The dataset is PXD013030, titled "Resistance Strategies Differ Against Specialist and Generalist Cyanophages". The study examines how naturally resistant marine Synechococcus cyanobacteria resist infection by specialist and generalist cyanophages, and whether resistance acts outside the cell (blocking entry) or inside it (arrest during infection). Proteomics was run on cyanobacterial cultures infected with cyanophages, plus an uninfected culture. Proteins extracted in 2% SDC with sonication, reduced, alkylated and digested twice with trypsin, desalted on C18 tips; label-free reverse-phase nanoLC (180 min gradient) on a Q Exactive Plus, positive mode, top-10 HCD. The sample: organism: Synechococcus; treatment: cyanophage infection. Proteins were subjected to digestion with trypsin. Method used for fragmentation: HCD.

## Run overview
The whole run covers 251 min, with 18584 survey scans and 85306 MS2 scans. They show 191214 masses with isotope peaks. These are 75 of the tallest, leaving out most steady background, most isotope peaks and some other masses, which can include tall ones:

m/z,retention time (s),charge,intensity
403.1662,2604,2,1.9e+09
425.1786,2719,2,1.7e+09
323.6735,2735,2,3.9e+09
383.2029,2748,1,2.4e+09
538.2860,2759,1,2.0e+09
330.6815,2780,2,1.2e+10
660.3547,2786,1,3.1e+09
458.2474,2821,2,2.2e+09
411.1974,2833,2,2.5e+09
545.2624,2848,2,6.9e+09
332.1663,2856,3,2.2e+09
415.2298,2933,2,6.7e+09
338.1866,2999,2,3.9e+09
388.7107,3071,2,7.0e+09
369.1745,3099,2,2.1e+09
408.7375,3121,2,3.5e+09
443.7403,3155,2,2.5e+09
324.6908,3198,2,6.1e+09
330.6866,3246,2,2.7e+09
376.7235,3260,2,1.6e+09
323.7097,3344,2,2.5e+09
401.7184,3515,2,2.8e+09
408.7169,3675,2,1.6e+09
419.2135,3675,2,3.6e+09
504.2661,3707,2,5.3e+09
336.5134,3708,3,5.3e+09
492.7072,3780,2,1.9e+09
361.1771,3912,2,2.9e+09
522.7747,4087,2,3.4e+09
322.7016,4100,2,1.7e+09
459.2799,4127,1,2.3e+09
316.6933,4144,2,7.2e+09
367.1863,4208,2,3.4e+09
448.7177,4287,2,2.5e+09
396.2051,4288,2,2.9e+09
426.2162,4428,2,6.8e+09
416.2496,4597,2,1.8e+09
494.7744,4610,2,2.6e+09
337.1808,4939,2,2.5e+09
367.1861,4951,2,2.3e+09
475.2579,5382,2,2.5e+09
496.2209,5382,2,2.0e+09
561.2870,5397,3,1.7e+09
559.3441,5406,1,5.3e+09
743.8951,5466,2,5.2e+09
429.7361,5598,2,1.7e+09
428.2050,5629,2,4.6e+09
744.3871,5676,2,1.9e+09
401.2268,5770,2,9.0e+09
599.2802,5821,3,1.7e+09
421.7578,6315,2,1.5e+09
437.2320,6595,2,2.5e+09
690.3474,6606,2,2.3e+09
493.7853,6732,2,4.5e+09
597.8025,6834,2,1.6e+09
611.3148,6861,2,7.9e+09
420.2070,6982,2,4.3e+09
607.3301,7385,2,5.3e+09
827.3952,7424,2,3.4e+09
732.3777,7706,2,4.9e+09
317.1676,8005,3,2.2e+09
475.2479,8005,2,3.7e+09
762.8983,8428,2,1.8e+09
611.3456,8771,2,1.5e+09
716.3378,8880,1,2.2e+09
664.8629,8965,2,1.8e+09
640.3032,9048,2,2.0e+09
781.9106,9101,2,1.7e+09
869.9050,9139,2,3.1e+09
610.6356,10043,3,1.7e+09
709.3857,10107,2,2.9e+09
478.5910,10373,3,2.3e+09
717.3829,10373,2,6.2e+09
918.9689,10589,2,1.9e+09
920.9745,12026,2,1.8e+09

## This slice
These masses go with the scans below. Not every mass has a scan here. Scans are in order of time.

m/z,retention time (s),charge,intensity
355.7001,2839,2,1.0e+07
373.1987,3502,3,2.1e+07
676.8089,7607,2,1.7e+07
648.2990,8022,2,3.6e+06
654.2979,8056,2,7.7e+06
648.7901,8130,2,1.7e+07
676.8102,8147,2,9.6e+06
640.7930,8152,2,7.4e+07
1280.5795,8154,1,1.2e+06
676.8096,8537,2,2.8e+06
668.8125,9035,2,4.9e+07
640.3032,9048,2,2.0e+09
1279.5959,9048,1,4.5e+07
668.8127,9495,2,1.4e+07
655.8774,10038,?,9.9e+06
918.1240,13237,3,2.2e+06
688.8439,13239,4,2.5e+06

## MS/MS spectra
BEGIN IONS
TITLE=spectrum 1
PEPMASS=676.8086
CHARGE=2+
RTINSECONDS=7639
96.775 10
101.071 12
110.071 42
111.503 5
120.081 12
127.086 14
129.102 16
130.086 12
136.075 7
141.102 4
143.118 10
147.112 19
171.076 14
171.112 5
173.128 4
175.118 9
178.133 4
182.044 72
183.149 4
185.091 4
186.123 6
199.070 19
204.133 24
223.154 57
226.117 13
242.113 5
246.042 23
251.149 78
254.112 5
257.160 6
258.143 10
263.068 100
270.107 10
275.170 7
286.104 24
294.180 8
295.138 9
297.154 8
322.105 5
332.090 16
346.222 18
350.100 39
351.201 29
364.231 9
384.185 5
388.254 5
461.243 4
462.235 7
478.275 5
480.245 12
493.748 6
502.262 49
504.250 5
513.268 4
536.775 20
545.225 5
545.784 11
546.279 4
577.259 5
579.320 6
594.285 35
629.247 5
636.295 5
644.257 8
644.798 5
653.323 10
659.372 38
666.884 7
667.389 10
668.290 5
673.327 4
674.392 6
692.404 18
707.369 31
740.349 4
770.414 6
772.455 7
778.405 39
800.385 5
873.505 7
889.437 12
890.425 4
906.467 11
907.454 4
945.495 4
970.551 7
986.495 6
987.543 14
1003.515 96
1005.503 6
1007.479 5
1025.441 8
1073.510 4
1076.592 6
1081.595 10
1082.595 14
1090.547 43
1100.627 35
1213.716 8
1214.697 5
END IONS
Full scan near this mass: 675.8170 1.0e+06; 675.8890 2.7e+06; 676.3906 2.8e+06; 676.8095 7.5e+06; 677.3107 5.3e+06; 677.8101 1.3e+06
Best candidate: DM(+15.99)SPQALNE(+57.02)FK
P(correct): 0.65
Peaks accounted for: immonium Q 101.071; immonium F 120.081; y1-H2O 129.102; y1-NH3 130.086; y1 147.112; b2-CH4SO 199.070; b2 263.068; b3-CH4SO 286.104; y2 294.180; internal-PQA 297.154; a3 322.105; b3-H2O 332.090; b3 350.100; internal-SPQA 384.185; y3-H2O 462.235; y3 480.245; y8-NH3^2+ 493.748; y8^2+ 502.262; y9-H2O^2+ 536.775; y4-NH3 577.259; y4 594.285; precursor-NH3^2+ 668.290; y5 707.369; y6 778.405; y7-NH3 889.437; y7 906.467; y8-NH3 986.495; y8 1003.515; y9 1090.547

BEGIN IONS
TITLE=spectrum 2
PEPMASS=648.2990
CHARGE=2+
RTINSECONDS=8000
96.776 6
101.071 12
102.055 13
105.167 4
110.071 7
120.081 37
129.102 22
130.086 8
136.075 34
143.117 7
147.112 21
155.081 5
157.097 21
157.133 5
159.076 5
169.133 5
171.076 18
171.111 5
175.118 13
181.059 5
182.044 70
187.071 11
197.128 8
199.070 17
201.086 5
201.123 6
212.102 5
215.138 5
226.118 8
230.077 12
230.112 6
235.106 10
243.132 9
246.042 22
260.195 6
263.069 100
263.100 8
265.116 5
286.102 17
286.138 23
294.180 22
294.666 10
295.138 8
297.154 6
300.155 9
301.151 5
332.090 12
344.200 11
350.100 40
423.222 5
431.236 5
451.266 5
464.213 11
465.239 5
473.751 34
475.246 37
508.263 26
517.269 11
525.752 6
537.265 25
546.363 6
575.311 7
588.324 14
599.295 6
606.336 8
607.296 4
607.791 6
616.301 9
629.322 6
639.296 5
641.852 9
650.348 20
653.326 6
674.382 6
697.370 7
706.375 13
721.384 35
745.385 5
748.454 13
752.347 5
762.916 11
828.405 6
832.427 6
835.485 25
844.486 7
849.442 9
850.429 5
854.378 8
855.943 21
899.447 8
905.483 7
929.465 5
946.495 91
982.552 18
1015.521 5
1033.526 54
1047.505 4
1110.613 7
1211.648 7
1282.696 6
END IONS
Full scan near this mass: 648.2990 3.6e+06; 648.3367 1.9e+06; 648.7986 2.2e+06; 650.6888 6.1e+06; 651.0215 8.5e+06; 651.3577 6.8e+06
Best candidate: DM(+15.99)SPQALNEFK
P(correct): 0.99
Peaks accounted for: immonium Q 101.071; immonium E 102.055; immonium F 120.081; y1-H2O 129.102; y1-NH3 130.086; y1 147.112; b2-CH4SO 199.070; internal-PQ 226.118; b2 263.069; b3-CH4SO 286.102; y2 294.180; internal-PQA 297.154; b3-H2O 332.090; b3 350.100; y3 423.222; y8-NH3^2+ 465.239; y8^2+ 473.751; y9-H2O^2+ 508.263; y9^2+ 517.269; y4 537.265; precursor-CH4SO^2+ 616.301; precursor-H2O^2+ 639.296; y5 650.348; internal-PQALNE 653.326; y6 721.384; y7 849.442; y8-NH3 929.465; y8 946.495; y9-H2O 1015.521; y9 1033.526

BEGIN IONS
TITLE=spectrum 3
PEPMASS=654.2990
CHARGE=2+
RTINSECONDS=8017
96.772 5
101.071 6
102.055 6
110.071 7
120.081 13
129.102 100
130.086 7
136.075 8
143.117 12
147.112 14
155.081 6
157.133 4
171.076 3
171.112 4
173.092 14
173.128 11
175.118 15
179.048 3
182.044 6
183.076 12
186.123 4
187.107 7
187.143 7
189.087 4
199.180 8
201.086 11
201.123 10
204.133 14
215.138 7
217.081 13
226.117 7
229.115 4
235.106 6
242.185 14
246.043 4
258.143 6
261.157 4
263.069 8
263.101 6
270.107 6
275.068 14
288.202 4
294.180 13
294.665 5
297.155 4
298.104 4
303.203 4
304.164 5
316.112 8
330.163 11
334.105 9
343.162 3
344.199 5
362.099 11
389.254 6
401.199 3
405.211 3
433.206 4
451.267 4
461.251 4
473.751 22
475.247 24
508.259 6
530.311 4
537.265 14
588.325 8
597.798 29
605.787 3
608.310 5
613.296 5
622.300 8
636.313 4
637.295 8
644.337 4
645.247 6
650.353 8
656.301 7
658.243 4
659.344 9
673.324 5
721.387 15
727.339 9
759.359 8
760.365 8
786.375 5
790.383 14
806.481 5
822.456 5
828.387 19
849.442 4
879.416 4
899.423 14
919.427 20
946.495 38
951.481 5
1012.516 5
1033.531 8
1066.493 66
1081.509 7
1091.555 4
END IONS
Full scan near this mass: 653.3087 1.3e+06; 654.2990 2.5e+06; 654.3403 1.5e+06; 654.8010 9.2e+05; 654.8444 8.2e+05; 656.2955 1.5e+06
Compared with scan 2, this peptide measures about 12.00 Da heavier. Recurring here: that scan's y2, y4, y5, y6, y7, y8, y8^2+ and y9. Shifted by that mass: scan 2's b2 to 275.068, b3 to 362.099.
Best candidate: (+27.99)-DMSPQALNEFK
P(correct): 0.85
Peaks accounted for: immonium Q 101.071; immonium E 102.055; immonium F 120.081; y1-H2O 129.102; y1-NH3 130.086; y1 147.112; b2 275.068; y2 294.180; internal-PQA 297.155; a3 334.105; b3 362.099; y3-H2O 405.211; y8^2+ 473.751; y9-H2O^2+ 508.259; y4 537.265; y5 650.353; b6 658.243; y6 721.387; y7 849.442; y8 946.495; y9 1033.531

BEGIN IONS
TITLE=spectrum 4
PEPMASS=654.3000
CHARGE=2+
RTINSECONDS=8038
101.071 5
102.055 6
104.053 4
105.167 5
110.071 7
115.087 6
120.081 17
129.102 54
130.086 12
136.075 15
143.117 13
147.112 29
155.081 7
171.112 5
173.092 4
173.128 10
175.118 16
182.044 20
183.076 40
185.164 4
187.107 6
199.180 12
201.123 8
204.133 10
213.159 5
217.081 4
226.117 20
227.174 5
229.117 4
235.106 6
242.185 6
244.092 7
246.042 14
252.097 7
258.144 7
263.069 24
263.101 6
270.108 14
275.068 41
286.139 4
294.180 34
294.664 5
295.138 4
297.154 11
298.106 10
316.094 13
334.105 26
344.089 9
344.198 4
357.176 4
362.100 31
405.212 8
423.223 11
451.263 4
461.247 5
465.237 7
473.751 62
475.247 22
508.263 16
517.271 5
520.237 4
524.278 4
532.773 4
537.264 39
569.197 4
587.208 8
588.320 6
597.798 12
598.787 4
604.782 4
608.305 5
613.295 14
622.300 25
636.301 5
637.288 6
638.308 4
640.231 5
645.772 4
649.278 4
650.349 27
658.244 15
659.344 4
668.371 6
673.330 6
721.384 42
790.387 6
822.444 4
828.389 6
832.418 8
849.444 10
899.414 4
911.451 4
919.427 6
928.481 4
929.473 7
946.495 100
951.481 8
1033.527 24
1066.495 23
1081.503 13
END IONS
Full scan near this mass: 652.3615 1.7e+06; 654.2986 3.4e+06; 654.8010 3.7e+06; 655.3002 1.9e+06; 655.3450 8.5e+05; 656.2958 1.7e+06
Same precursor as scan 3 and at about the same time. The peaks in common include scan 3's y2, y4, y5, y6, y7, y8, y8^2+ and y9.
Best candidate: (+27.99)-DMSPQALNEFK
P(correct): 0.90
Peaks accounted for: immonium Q 101.071; immonium E 102.055; immonium M 104.053; immonium F 120.081; y1-H2O 129.102; y1-NH3 130.086; y1 147.112; internal-PQ 226.117; internal-NE 244.092; b2 275.068; y2 294.180; internal-PQA 297.154; a3 334.105; b3-H2O 344.089; internal-LNE 357.176; b3 362.100; y3-H2O 405.212; y3 423.223; y8-NH3^2+ 465.237; y8^2+ 473.751; y9-H2O^2+ 508.263; y9^2+ 517.271; y4-NH3 520.237; internal-PQALN 524.278; y4 537.264; b5-H2O 569.197; b5 587.208; b6-H2O 640.231; y5 650.349; b6 658.244; y6 721.384; y7-NH3 832.418; y7 849.444; y8-H2O 928.481; y8-NH3 929.473; y8 946.495; y9 1033.527

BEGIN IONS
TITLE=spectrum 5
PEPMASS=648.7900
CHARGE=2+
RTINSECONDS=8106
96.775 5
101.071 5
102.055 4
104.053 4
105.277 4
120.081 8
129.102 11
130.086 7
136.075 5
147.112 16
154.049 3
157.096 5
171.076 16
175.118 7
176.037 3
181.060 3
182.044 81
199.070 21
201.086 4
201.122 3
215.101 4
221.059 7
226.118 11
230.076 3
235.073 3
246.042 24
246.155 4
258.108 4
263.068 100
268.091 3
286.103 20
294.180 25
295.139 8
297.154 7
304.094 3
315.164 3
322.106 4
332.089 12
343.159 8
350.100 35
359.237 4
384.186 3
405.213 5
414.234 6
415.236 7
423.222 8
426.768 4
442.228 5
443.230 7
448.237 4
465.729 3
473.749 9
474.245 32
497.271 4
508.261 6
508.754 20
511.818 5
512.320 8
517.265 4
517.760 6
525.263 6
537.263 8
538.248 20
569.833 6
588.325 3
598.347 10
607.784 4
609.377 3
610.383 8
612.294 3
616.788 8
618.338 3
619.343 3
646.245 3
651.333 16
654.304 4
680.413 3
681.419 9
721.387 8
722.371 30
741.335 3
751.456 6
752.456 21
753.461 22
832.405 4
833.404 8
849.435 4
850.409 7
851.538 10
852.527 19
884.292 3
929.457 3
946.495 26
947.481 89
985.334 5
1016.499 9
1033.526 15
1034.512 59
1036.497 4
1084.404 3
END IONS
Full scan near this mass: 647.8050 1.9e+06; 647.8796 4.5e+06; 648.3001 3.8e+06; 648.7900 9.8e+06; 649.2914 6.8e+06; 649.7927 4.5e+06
Against scan 2, this peptide measures about 0.98 Da heavier. Shared peaks include scan 2's b2, b3, y1, y2 and y3. Shifted by that mass, divided by the ion's charge: that scan's y4 to 538.248, y5 to 651.333, y6 to 722.371, y8 to 947.481, y8^2+ to 474.245.
Best candidate: DM(+15.99)SPQALN(+0.98)EFK
P(correct): 0.99
Peaks accounted for: immonium Q 101.071; immonium E 102.055; immonium M 104.053; immonium F 120.081; y1-H2O 129.102; y1-NH3 130.086; y1 147.112; b2-CH4SO 199.070; internal-PQ 226.118; a2 235.073; b2 263.068; b3-CH4SO 286.103; y2 294.180; internal-PQA 297.154; a3 322.106; b3-H2O 332.089; b3 350.100; internal-SPQA 384.186; y3-H2O 405.213; y3 423.222; y8-NH3^2+ 465.729; y8^2+ 474.245; y9-H2O^2+ 508.754; y9^2+ 517.760; internal-PQALN(+0.98) 525.263; y4 538.248; precursor-CH4SO^2+ 616.788; b6 646.245; y5 651.333; internal-PQALN(+0.98)E 654.304; y6 722.371; y7-NH3 833.404; y8 947.481; y9-H2O 1016.499; y9 1034.512

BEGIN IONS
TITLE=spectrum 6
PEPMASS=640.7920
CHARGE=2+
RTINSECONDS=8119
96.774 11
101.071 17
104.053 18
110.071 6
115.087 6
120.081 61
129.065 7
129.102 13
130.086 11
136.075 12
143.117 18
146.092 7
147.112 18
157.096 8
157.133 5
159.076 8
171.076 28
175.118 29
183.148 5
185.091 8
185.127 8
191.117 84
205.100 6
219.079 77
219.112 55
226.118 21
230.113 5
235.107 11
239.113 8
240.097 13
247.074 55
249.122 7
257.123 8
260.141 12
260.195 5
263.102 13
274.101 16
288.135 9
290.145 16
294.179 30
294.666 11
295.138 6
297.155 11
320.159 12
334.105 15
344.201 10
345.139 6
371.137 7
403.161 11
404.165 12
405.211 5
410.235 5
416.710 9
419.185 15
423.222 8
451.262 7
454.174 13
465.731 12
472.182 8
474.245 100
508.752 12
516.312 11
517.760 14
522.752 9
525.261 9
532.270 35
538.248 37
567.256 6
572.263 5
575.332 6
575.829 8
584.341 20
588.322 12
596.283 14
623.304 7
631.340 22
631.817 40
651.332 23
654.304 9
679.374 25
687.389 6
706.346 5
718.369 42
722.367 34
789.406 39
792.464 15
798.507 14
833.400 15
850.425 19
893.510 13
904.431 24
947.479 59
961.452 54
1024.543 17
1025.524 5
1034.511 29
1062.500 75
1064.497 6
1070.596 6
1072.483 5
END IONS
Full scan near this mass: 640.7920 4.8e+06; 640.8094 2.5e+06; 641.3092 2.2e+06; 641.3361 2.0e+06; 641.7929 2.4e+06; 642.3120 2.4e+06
Relative to scan 5, this peptide measures about 16.00 Da lighter. Recurring here: that scan's y3, y4, y5, y6, y8, y8^2+, y9 and y9^2+. Shifted by that mass: scan 5's b2 to 247.074, b3 to 334.105.
Best candidate: DMSPQALN(+0.98)EFK
P(correct): 0.99
Peaks accounted for: immonium Q 101.071; immonium M 104.053; immonium F 120.081; y1-H2O 129.102; y1-NH3 130.086; y1 147.112; a2 219.079; b2 247.074; y2 294.179; internal-PQA 297.155; b3 334.105; y3-H2O 405.211; internal-PQAL 410.235; y7-H2O^2+ 416.710; y3 423.222; y8-NH3^2+ 465.731; y8^2+ 474.245; y9-H2O^2+ 508.752; y9^2+ 517.760; internal-PQALN(+0.98) 525.261; y4 538.248; y5 651.332; internal-PQALN(+0.98)E 654.304; y6 722.367; y7-NH3 833.400; y7 850.425; y8 947.479; y9 1034.511

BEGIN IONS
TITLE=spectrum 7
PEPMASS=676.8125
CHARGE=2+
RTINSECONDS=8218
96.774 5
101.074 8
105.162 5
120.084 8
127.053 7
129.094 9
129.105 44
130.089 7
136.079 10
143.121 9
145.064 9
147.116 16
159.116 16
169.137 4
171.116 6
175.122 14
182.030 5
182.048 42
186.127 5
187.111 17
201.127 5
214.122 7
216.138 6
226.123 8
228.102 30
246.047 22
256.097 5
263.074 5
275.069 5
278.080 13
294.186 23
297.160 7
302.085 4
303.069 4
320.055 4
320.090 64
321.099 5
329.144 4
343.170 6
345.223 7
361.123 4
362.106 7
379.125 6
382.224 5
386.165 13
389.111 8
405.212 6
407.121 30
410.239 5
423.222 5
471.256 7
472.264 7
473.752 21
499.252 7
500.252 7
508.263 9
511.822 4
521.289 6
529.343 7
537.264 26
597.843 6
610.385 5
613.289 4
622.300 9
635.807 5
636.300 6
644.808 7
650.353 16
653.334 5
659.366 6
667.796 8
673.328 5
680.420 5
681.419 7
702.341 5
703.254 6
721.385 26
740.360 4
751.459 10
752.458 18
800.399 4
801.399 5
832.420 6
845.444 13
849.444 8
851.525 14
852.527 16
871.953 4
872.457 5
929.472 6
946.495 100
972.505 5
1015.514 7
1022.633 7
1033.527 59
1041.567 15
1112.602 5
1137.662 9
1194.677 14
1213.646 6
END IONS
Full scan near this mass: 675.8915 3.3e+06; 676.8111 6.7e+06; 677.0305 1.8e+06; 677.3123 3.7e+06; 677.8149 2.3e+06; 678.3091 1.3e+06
Relative to scan 2, this peptide measures about 57.03 Da heavier. The peaks in common include scan 2's y3, y4, y5, y6, y7, y8, y8^2+ and y9. Shifted by that mass: scan 2's b2 to 320.090, b3 to 407.121.
Best candidate: (+57.02)-DM(+15.99)SPQALNEFK
P(correct): 0.70
Next best: D(+57.02)M(+15.99)SPQALNEFK (prob. 0.20)
Peaks accounted for, taking the likeliest candidate: b2 320.090; a3 379.125; b3-H2O 389.111; y3-H2O 405.212; b3 407.121; internal-PQAL 410.239; y3 423.222; y8^2+ 473.752; y9-H2O^2+ 508.263; y4 537.264; precursor-CH4SO^2+ 644.808; y5 650.353; y6 721.385; y7-NH3 832.420; y7 849.444; y8-NH3 929.472; y8 946.495; y9-H2O 1015.514; y9 1033.527

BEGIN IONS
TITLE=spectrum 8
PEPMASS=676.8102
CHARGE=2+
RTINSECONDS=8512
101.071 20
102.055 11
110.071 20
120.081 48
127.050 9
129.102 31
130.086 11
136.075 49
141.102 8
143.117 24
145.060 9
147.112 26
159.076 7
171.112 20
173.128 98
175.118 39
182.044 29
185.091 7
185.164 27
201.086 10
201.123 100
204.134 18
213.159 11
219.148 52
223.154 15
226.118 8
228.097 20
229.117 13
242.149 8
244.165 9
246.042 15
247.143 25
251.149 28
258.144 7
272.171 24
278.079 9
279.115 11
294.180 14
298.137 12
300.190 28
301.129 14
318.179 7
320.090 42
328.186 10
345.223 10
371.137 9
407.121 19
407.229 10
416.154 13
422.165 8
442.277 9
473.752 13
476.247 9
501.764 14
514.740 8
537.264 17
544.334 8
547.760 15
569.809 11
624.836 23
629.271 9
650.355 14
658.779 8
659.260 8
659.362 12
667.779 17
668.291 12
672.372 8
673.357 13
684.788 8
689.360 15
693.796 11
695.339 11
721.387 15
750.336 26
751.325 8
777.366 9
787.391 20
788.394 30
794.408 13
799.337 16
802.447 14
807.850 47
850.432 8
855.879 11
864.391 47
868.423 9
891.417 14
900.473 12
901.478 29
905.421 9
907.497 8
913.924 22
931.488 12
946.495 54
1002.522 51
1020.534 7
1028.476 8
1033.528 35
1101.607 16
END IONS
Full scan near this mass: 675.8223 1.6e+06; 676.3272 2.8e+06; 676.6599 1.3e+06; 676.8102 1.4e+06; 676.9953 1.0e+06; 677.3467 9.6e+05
Relative to scan 2, this peptide measures about 57.02 Da heavier. Recurring here: scan 2's y1, y2, y4, y5, y6, y8, y8^2+ and y9. Shifted by that mass: scan 2's b2 to 320.090, b3 to 407.121.
Best candidate: (+57.02)-DM(+15.99)SPQALNEFK
P(correct): 0.75
Next best: D(+57.02)M(+15.99)SPQALNEFK (prob. 0.15)
Peaks accounted for, taking the likeliest candidate: immonium Q 101.071; immonium E 102.055; immonium F 120.081; y1-H2O 129.102; y1-NH3 130.086; a1 145.060; y1 147.112; y2 294.180; b2 320.090; b3 407.121; y8^2+ 473.752; y4 537.264; y5 650.355; precursor-NH3^2+ 668.291; y6 721.387; y8 946.495; y9 1033.528

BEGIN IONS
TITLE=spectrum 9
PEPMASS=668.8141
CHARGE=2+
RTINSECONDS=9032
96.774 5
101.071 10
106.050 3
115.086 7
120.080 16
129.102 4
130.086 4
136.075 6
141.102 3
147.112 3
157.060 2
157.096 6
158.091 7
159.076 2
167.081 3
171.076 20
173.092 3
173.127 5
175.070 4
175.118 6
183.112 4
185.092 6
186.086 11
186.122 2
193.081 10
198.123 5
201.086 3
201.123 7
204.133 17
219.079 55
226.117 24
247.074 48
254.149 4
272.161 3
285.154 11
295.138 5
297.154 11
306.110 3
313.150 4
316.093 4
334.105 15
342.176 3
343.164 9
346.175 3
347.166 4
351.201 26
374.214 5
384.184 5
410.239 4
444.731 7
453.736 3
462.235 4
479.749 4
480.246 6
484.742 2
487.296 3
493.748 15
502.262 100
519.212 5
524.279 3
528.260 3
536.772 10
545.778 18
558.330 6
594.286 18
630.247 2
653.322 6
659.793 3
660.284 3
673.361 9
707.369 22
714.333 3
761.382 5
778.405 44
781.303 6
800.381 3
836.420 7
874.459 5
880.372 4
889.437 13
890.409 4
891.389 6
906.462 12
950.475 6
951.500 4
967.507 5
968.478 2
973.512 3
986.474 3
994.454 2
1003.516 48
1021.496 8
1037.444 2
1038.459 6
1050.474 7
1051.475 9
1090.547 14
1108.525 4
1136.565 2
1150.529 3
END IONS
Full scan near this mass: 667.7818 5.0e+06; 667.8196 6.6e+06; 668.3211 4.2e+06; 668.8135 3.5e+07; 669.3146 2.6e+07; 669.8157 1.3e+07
Against scan 6, this peptide measures about 56.04 Da heavier. Recurring here: that scan's b2 and b3. Moved by the same mass: that scan's y4 to 594.286, y5 to 707.369, y6 to 778.405, y7 to 906.462, y8 to 1003.516.
Best candidate: DMSPQALNEFK(+57.02)
P(correct): 0.70
Peaks accounted for: immonium Q 101.071; immonium F 120.080; internal-SP-CO 157.096; internal-SP-H2O 167.081; internal-SP 185.092; y1-H2O 186.122; internal-PQ-CO 198.123; y1 204.133; a2 219.079; internal-PQ 226.117; b2 247.074; internal-SPQ-H2O 295.138; internal-PQA 297.154; a3 306.110; internal-SPQ 313.150; b3-H2O 316.093; b3 334.105; y2 351.201; internal-SPQA 384.184; internal-PQAL 410.239; y7-H2O^2+ 444.731; y7^2+ 453.736; y3-H2O 462.235; y3 480.246; y8-NH3^2+ 493.748; y8^2+ 502.262; internal-PQALN 524.279; y9-H2O^2+ 536.772; y9^2+ 545.778; y4 594.286; b6 630.247; internal-PQALNE 653.322; y5 707.369; y6-NH3 761.382; y6 778.405; y7-NH3 889.437; y7 906.462; y8 1003.516; y9 1090.547

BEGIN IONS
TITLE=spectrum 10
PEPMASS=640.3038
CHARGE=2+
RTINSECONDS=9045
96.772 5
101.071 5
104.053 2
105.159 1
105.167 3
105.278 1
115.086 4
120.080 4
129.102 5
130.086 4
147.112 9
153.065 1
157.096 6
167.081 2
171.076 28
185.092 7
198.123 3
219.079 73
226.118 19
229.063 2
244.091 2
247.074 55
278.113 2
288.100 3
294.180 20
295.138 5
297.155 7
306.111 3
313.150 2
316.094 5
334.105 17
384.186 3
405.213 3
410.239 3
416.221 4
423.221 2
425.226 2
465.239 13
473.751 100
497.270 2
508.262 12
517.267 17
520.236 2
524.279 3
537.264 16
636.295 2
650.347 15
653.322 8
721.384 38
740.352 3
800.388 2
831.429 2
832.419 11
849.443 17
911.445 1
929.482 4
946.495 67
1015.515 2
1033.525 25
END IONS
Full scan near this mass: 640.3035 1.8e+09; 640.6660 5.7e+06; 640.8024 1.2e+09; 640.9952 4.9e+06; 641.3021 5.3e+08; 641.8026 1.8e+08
Relative to scan 6, the neutral mass is about 0.98 Da lighter. Recurring here: scan 6's b2, b3, y1, y2 and y3. Moved by the same mass: scan 6's y4 to 537.264, y5 to 650.347, y6 to 721.384, y7 to 849.443, y8 to 946.495.
Best candidate: DMSPQALNEFK
P(correct): 0.99
Peaks accounted for: immonium Q 101.071; immonium M 104.053; immonium F 120.080; y1-H2O 129.102; y1-NH3 130.086; y1 147.112; internal-SP-CO 157.096; internal-SP-H2O 167.081; internal-SP 185.092; internal-PQ-CO 198.123; a2 219.079; internal-PQ 226.118; b2-H2O 229.063; internal-NE 244.091; b2 247.074; y2 294.180; internal-SPQ-H2O 295.138; internal-PQA 297.155; a3 306.111; internal-SPQ 313.150; b3-H2O 316.094; b3 334.105; internal-SPQA 384.186; y3-H2O 405.213; internal-PQAL 410.239; y7-H2O^2+ 416.221; y3 423.221; y7^2+ 425.226; y8-NH3^2+ 465.239; y8^2+ 473.751; y9-H2O^2+ 508.262; y9^2+ 517.267; y4-NH3 520.236; internal-PQALN 524.279; y4 537.264; y5 650.347; internal-PQALNE 653.322; y6 721.384; y7-H2O 831.429; y7-NH3 832.419; y7 849.443; y8 946.495; y9-H2O 1015.515; y9 1033.525

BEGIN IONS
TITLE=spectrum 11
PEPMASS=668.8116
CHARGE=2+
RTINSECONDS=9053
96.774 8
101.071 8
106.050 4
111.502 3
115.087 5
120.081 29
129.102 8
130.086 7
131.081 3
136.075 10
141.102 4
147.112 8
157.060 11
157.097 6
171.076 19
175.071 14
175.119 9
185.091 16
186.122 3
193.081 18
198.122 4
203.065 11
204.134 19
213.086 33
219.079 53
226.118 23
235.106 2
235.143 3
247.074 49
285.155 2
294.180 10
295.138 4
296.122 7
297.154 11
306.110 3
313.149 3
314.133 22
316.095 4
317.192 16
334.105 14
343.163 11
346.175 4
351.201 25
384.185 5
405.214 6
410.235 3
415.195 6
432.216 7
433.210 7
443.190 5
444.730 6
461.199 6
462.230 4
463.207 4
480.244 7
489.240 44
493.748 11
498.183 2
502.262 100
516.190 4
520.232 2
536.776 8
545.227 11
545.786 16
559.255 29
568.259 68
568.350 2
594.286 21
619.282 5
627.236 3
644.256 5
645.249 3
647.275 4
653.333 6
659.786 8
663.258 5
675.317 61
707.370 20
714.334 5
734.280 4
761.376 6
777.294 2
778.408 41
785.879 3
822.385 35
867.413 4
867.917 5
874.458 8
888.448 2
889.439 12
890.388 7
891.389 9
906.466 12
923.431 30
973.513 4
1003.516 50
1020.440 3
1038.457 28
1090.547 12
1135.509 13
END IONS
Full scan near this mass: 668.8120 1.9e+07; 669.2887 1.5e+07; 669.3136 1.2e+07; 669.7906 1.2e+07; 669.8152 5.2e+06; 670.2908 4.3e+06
Compared with scan 10, this peptide measures about 57.02 Da heavier. Shared peaks include scan 10's b2, b3, y1 and y2. Moved by the same mass: that scan's y3 to 480.244, y4 to 594.286, y5 to 707.370, y6 to 778.408, y7 to 906.466.
Best candidate: DMSPQALNE(+57.02)FK
P(correct): 0.65
Next best: DMSPQALNEFK(+57.02) (prob. 0.05)
Peaks accounted for, taking the likeliest candidate: immonium Q 101.071; immonium F 120.081; y1-H2O 129.102; y1-NH3 130.086; y1 147.112; a2 219.079; b2 247.074; y2 294.180; internal-SPQ-H2O 295.138; internal-PQA 297.154; a3 306.110; internal-SPQ 313.149; b3-H2O 316.095; b3 334.105; internal-SPQA 384.185; internal-PQAL 410.235; y7-H2O^2+ 444.730; y3-H2O 462.230; y3 480.244; y8-NH3^2+ 493.748; y8^2+ 502.262; y9-H2O^2+ 536.776; y4 594.286; y5 707.370; y6-NH3 761.376; y6 778.408; y7-H2O 888.448; y7-NH3 889.439; y7 906.466; y8 1003.516; y9 1090.547

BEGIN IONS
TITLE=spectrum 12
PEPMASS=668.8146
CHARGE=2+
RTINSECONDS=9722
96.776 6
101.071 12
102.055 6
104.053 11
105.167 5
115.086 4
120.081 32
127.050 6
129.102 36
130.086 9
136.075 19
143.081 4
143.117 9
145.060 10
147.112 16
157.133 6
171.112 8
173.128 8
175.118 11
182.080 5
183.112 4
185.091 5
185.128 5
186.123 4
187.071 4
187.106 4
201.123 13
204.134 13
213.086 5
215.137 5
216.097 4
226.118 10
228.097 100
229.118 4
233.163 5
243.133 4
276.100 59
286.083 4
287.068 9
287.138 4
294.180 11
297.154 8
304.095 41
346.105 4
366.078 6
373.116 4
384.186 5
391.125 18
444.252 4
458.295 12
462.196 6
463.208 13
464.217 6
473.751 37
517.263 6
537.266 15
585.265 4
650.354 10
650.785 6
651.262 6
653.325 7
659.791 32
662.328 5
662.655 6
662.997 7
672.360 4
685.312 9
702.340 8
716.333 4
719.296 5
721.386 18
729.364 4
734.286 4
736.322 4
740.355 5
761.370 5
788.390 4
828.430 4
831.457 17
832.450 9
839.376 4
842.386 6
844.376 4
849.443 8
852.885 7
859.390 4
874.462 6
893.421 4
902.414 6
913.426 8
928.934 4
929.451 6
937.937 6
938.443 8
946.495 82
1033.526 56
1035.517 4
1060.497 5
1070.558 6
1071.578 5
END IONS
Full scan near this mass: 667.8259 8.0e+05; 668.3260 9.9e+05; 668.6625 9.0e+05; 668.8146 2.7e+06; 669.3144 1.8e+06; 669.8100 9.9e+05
Compared with scan 10, the neutral mass is about 57.02 Da heavier. Shared peaks include scan 10's y4, y5, y6, y7, y8, y8^2+, y9 and y9^2+. Moved by the same mass: that scan's b2 to 304.095, b3 to 391.125.
Best candidate: DM(+57.02)SPQALNEFK
P(correct): 0.60
Next best: D(+57.02)MSPQALNEFK (prob. 0.10); (+57.02)-DMSPQALNEFK (prob. 0.05)
Peaks accounted for, taking the likeliest candidate: immonium Q 101.071; immonium E 102.055; immonium M 104.053; immonium F 120.081; y1-H2O 129.102; y1-NH3 130.086; y1 147.112; a2 276.100; b2-H2O 286.083; y2 294.180; internal-PQA 297.154; b2 304.095; b3-H2O 373.116; internal-SPQA 384.186; b3 391.125; y8^2+ 473.751; y9^2+ 517.263; y4 537.266; y5 650.354; internal-PQALNE 653.325; y6 721.386; y7 849.443; y8 946.495; y9 1033.526

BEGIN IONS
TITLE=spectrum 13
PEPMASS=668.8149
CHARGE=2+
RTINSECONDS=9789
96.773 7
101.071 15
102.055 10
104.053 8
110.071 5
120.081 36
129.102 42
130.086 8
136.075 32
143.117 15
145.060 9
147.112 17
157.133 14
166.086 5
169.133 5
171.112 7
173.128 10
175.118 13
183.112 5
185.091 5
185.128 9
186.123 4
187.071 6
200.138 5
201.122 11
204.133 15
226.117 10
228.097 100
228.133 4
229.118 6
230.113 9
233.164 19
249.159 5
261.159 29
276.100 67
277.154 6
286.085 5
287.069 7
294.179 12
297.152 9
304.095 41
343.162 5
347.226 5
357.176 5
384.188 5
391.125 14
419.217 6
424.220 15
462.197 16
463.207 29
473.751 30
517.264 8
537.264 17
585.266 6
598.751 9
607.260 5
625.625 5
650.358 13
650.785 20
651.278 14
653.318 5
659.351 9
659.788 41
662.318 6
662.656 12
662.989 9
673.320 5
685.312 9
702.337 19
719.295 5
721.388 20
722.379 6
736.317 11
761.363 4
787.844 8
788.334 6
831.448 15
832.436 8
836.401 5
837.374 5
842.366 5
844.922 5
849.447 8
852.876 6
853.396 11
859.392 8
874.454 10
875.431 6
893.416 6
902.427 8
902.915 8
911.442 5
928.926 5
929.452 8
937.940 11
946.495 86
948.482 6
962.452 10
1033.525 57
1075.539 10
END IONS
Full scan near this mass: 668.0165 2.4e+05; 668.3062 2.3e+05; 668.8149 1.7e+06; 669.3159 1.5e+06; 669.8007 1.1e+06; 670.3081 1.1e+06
Compared with scan 10, the neutral mass is about 57.02 Da heavier. The peaks in common include scan 10's y2, y4, y6, y7, y8, y8^2+, y9 and y9^2+. Moved by the same mass: scan 10's b2 to 304.095, b3 to 391.125.
Best candidate: DM(+57.02)SPQALNEFK
P(correct): 0.55
Next best: (+57.02)-DMSPQALNEFK (prob. 0.10); D(+57.02)MSPQALNEFK (prob. 0.10)
Peaks accounted for, taking the likeliest candidate: immonium Q 101.071; immonium E 102.055; immonium M 104.053; immonium F 120.081; y1-H2O 129.102; y1-NH3 130.086; y1 147.112; a2 276.100; y2-NH3 277.154; b2-H2O 286.085; y2 294.179; internal-PQA 297.152; b2 304.095; internal-LNE 357.176; internal-SPQA 384.188; b3 391.125; y8^2+ 473.751; y9^2+ 517.264; y4 537.264; internal-PQALNE 653.318; y6 721.388; y7 849.447; y8 946.495; y9 1033.525

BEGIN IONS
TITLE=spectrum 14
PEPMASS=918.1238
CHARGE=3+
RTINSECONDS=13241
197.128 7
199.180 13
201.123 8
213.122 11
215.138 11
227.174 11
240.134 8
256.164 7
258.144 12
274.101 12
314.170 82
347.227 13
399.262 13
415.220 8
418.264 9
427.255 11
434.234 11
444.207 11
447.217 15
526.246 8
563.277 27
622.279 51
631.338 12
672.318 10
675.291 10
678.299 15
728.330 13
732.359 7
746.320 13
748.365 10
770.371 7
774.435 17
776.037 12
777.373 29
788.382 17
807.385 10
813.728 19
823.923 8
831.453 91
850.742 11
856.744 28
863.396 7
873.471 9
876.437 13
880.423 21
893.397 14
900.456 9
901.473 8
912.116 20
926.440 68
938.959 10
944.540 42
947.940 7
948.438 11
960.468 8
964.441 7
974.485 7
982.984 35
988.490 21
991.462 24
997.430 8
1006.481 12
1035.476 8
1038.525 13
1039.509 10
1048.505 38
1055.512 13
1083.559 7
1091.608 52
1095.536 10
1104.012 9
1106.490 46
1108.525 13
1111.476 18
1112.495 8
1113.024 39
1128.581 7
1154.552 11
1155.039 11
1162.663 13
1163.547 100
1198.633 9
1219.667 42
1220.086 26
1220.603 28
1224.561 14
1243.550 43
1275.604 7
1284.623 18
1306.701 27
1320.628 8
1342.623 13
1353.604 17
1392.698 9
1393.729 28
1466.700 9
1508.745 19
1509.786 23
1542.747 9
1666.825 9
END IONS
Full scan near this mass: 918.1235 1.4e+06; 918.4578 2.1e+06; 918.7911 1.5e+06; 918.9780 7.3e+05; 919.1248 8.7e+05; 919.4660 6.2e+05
Best candidate: LAEITEMIHTASLVHDDVVDEASTR
P(correct): 0.90
Peaks accounted for: internal-IT-H2O 197.128; internal-SL 201.123; internal-IT 215.138; b3 314.170; a4 399.262; internal-AEIT 415.220; b4 427.255; y4 434.234; y5 563.277; y11^2+ 622.279; y6 678.299; b7-H2O 770.371; y7 777.373; b7 788.382; y15^2+ 807.385; y22^3+ 813.728; b15^2+ 823.923; y23^3+ 856.744; a8 873.471; y8 876.437; y24^3+ 880.423; b8 901.473; precursor-H2O^3+ 912.116; y17^2+ 926.440; b17^2+ 938.959; y18^2+ 982.984; b18^2+ 988.490; y9 991.462; b9 1038.525; y19-H2O^2+ 1039.509; y19^2+ 1048.505; b20^2+ 1095.536; y20-H2O^2+ 1104.012; y10 1106.490; y20^2+ 1113.024; y21-H2O^2+ 1154.552; y21-NH3^2+ 1155.039; y21^2+ 1163.547; y22^2+ 1220.086; y11 1243.550; y23-H2O^2+ 1275.604; y23^2+ 1284.623; y12 1342.623; b14 1509.786; y14 1542.747

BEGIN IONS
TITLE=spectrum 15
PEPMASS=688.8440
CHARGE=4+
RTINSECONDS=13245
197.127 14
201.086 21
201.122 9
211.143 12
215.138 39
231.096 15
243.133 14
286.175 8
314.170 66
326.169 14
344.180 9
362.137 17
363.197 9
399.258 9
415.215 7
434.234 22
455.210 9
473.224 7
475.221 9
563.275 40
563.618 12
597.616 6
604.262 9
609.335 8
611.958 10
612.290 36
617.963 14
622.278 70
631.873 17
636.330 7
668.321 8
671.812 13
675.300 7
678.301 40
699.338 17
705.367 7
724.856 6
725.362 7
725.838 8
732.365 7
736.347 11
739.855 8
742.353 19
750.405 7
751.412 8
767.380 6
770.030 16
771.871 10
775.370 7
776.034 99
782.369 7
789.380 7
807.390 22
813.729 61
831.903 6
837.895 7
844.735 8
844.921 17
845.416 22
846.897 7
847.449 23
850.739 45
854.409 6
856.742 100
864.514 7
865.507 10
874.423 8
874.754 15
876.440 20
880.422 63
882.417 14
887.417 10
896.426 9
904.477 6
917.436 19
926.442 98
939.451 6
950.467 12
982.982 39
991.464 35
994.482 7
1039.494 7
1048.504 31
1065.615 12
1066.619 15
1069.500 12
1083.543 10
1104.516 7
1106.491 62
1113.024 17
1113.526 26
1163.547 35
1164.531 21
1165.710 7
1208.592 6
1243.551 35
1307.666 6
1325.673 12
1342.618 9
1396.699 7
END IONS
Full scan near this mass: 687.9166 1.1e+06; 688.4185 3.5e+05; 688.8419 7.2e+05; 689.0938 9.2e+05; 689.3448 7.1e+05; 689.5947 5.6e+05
The same neutral mass as scan 14, in a different charge state and at about the same time. Shared peaks include scan 14's y17^2+, y18^2+, y19^2+, y20^2+, y21^2+, y22^3+, y23^3+ and y24^3+.
Best candidate: LAEITEMIHTASLVHDDVVDEASTR
P(correct): 0.99
Peaks accounted for: internal-IT-H2O 197.127; internal-AE 201.086; internal-SL 201.122; internal-IT 215.138; internal-TE 231.096; internal-EI 243.133; a3 286.175; b3 314.170; internal-EIT-H2O 326.169; internal-EIT 344.180; internal-TEM 362.137; y3 363.197; internal-AEIT 415.215; y4 434.234; internal-EITE 473.224; internal-ITEM 475.221; y5 563.275; y17^3+ 617.963; y11^2+ 622.278; y12^2+ 671.812; y6 678.301; y19^3+ 699.338; y20^3+ 742.353; y14^2+ 771.871; y21^3+ 776.034; y15^2+ 807.390; y22^3+ 813.729; y23^3+ 856.742; y8 876.440; y24^3+ 880.422; y17-H2O^2+ 917.436; y17^2+ 926.442; y18^2+ 982.982; y9 991.464; y19-H2O^2+ 1039.494; y19^2+ 1048.504; y20-NH3^2+ 1104.516; y10 1106.491; y20^2+ 1113.024; y20^2+ 13C 1113.526; y21^2+ 1163.547; y11 1243.551; y12 1342.618

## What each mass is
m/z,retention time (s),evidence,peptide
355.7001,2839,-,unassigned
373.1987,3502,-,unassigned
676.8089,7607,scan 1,DM(+15.99)SPQALNE(+57.02)FK (uncertain)
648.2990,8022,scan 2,DM(+15.99)SPQALNEFK
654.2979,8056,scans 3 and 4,(+27.99)-DMSPQALNEFK
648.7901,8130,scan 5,DM(+15.99)SPQALN(+0.98)EFK
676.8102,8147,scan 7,(+57.02)-DM(+15.99)SPQALNEFK (site uncertain)
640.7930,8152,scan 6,DMSPQALN(+0.98)EFK
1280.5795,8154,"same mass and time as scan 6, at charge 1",DMSPQALN(+0.98)EFK
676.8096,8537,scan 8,(+57.02)-DM(+15.99)SPQALNEFK (site uncertain)
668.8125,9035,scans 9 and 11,DMSPQALNEFK(+57.02) (uncertain)
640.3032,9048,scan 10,DMSPQALNEFK
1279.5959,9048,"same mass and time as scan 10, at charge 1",DMSPQALNEFK
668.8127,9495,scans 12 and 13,DM(+57.02)SPQALNEFK (uncertain)
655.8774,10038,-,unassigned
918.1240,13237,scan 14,LAEITEMIHTASLVHDDVVDEASTR
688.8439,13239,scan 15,LAEITEMIHTASLVHDDVVDEASTR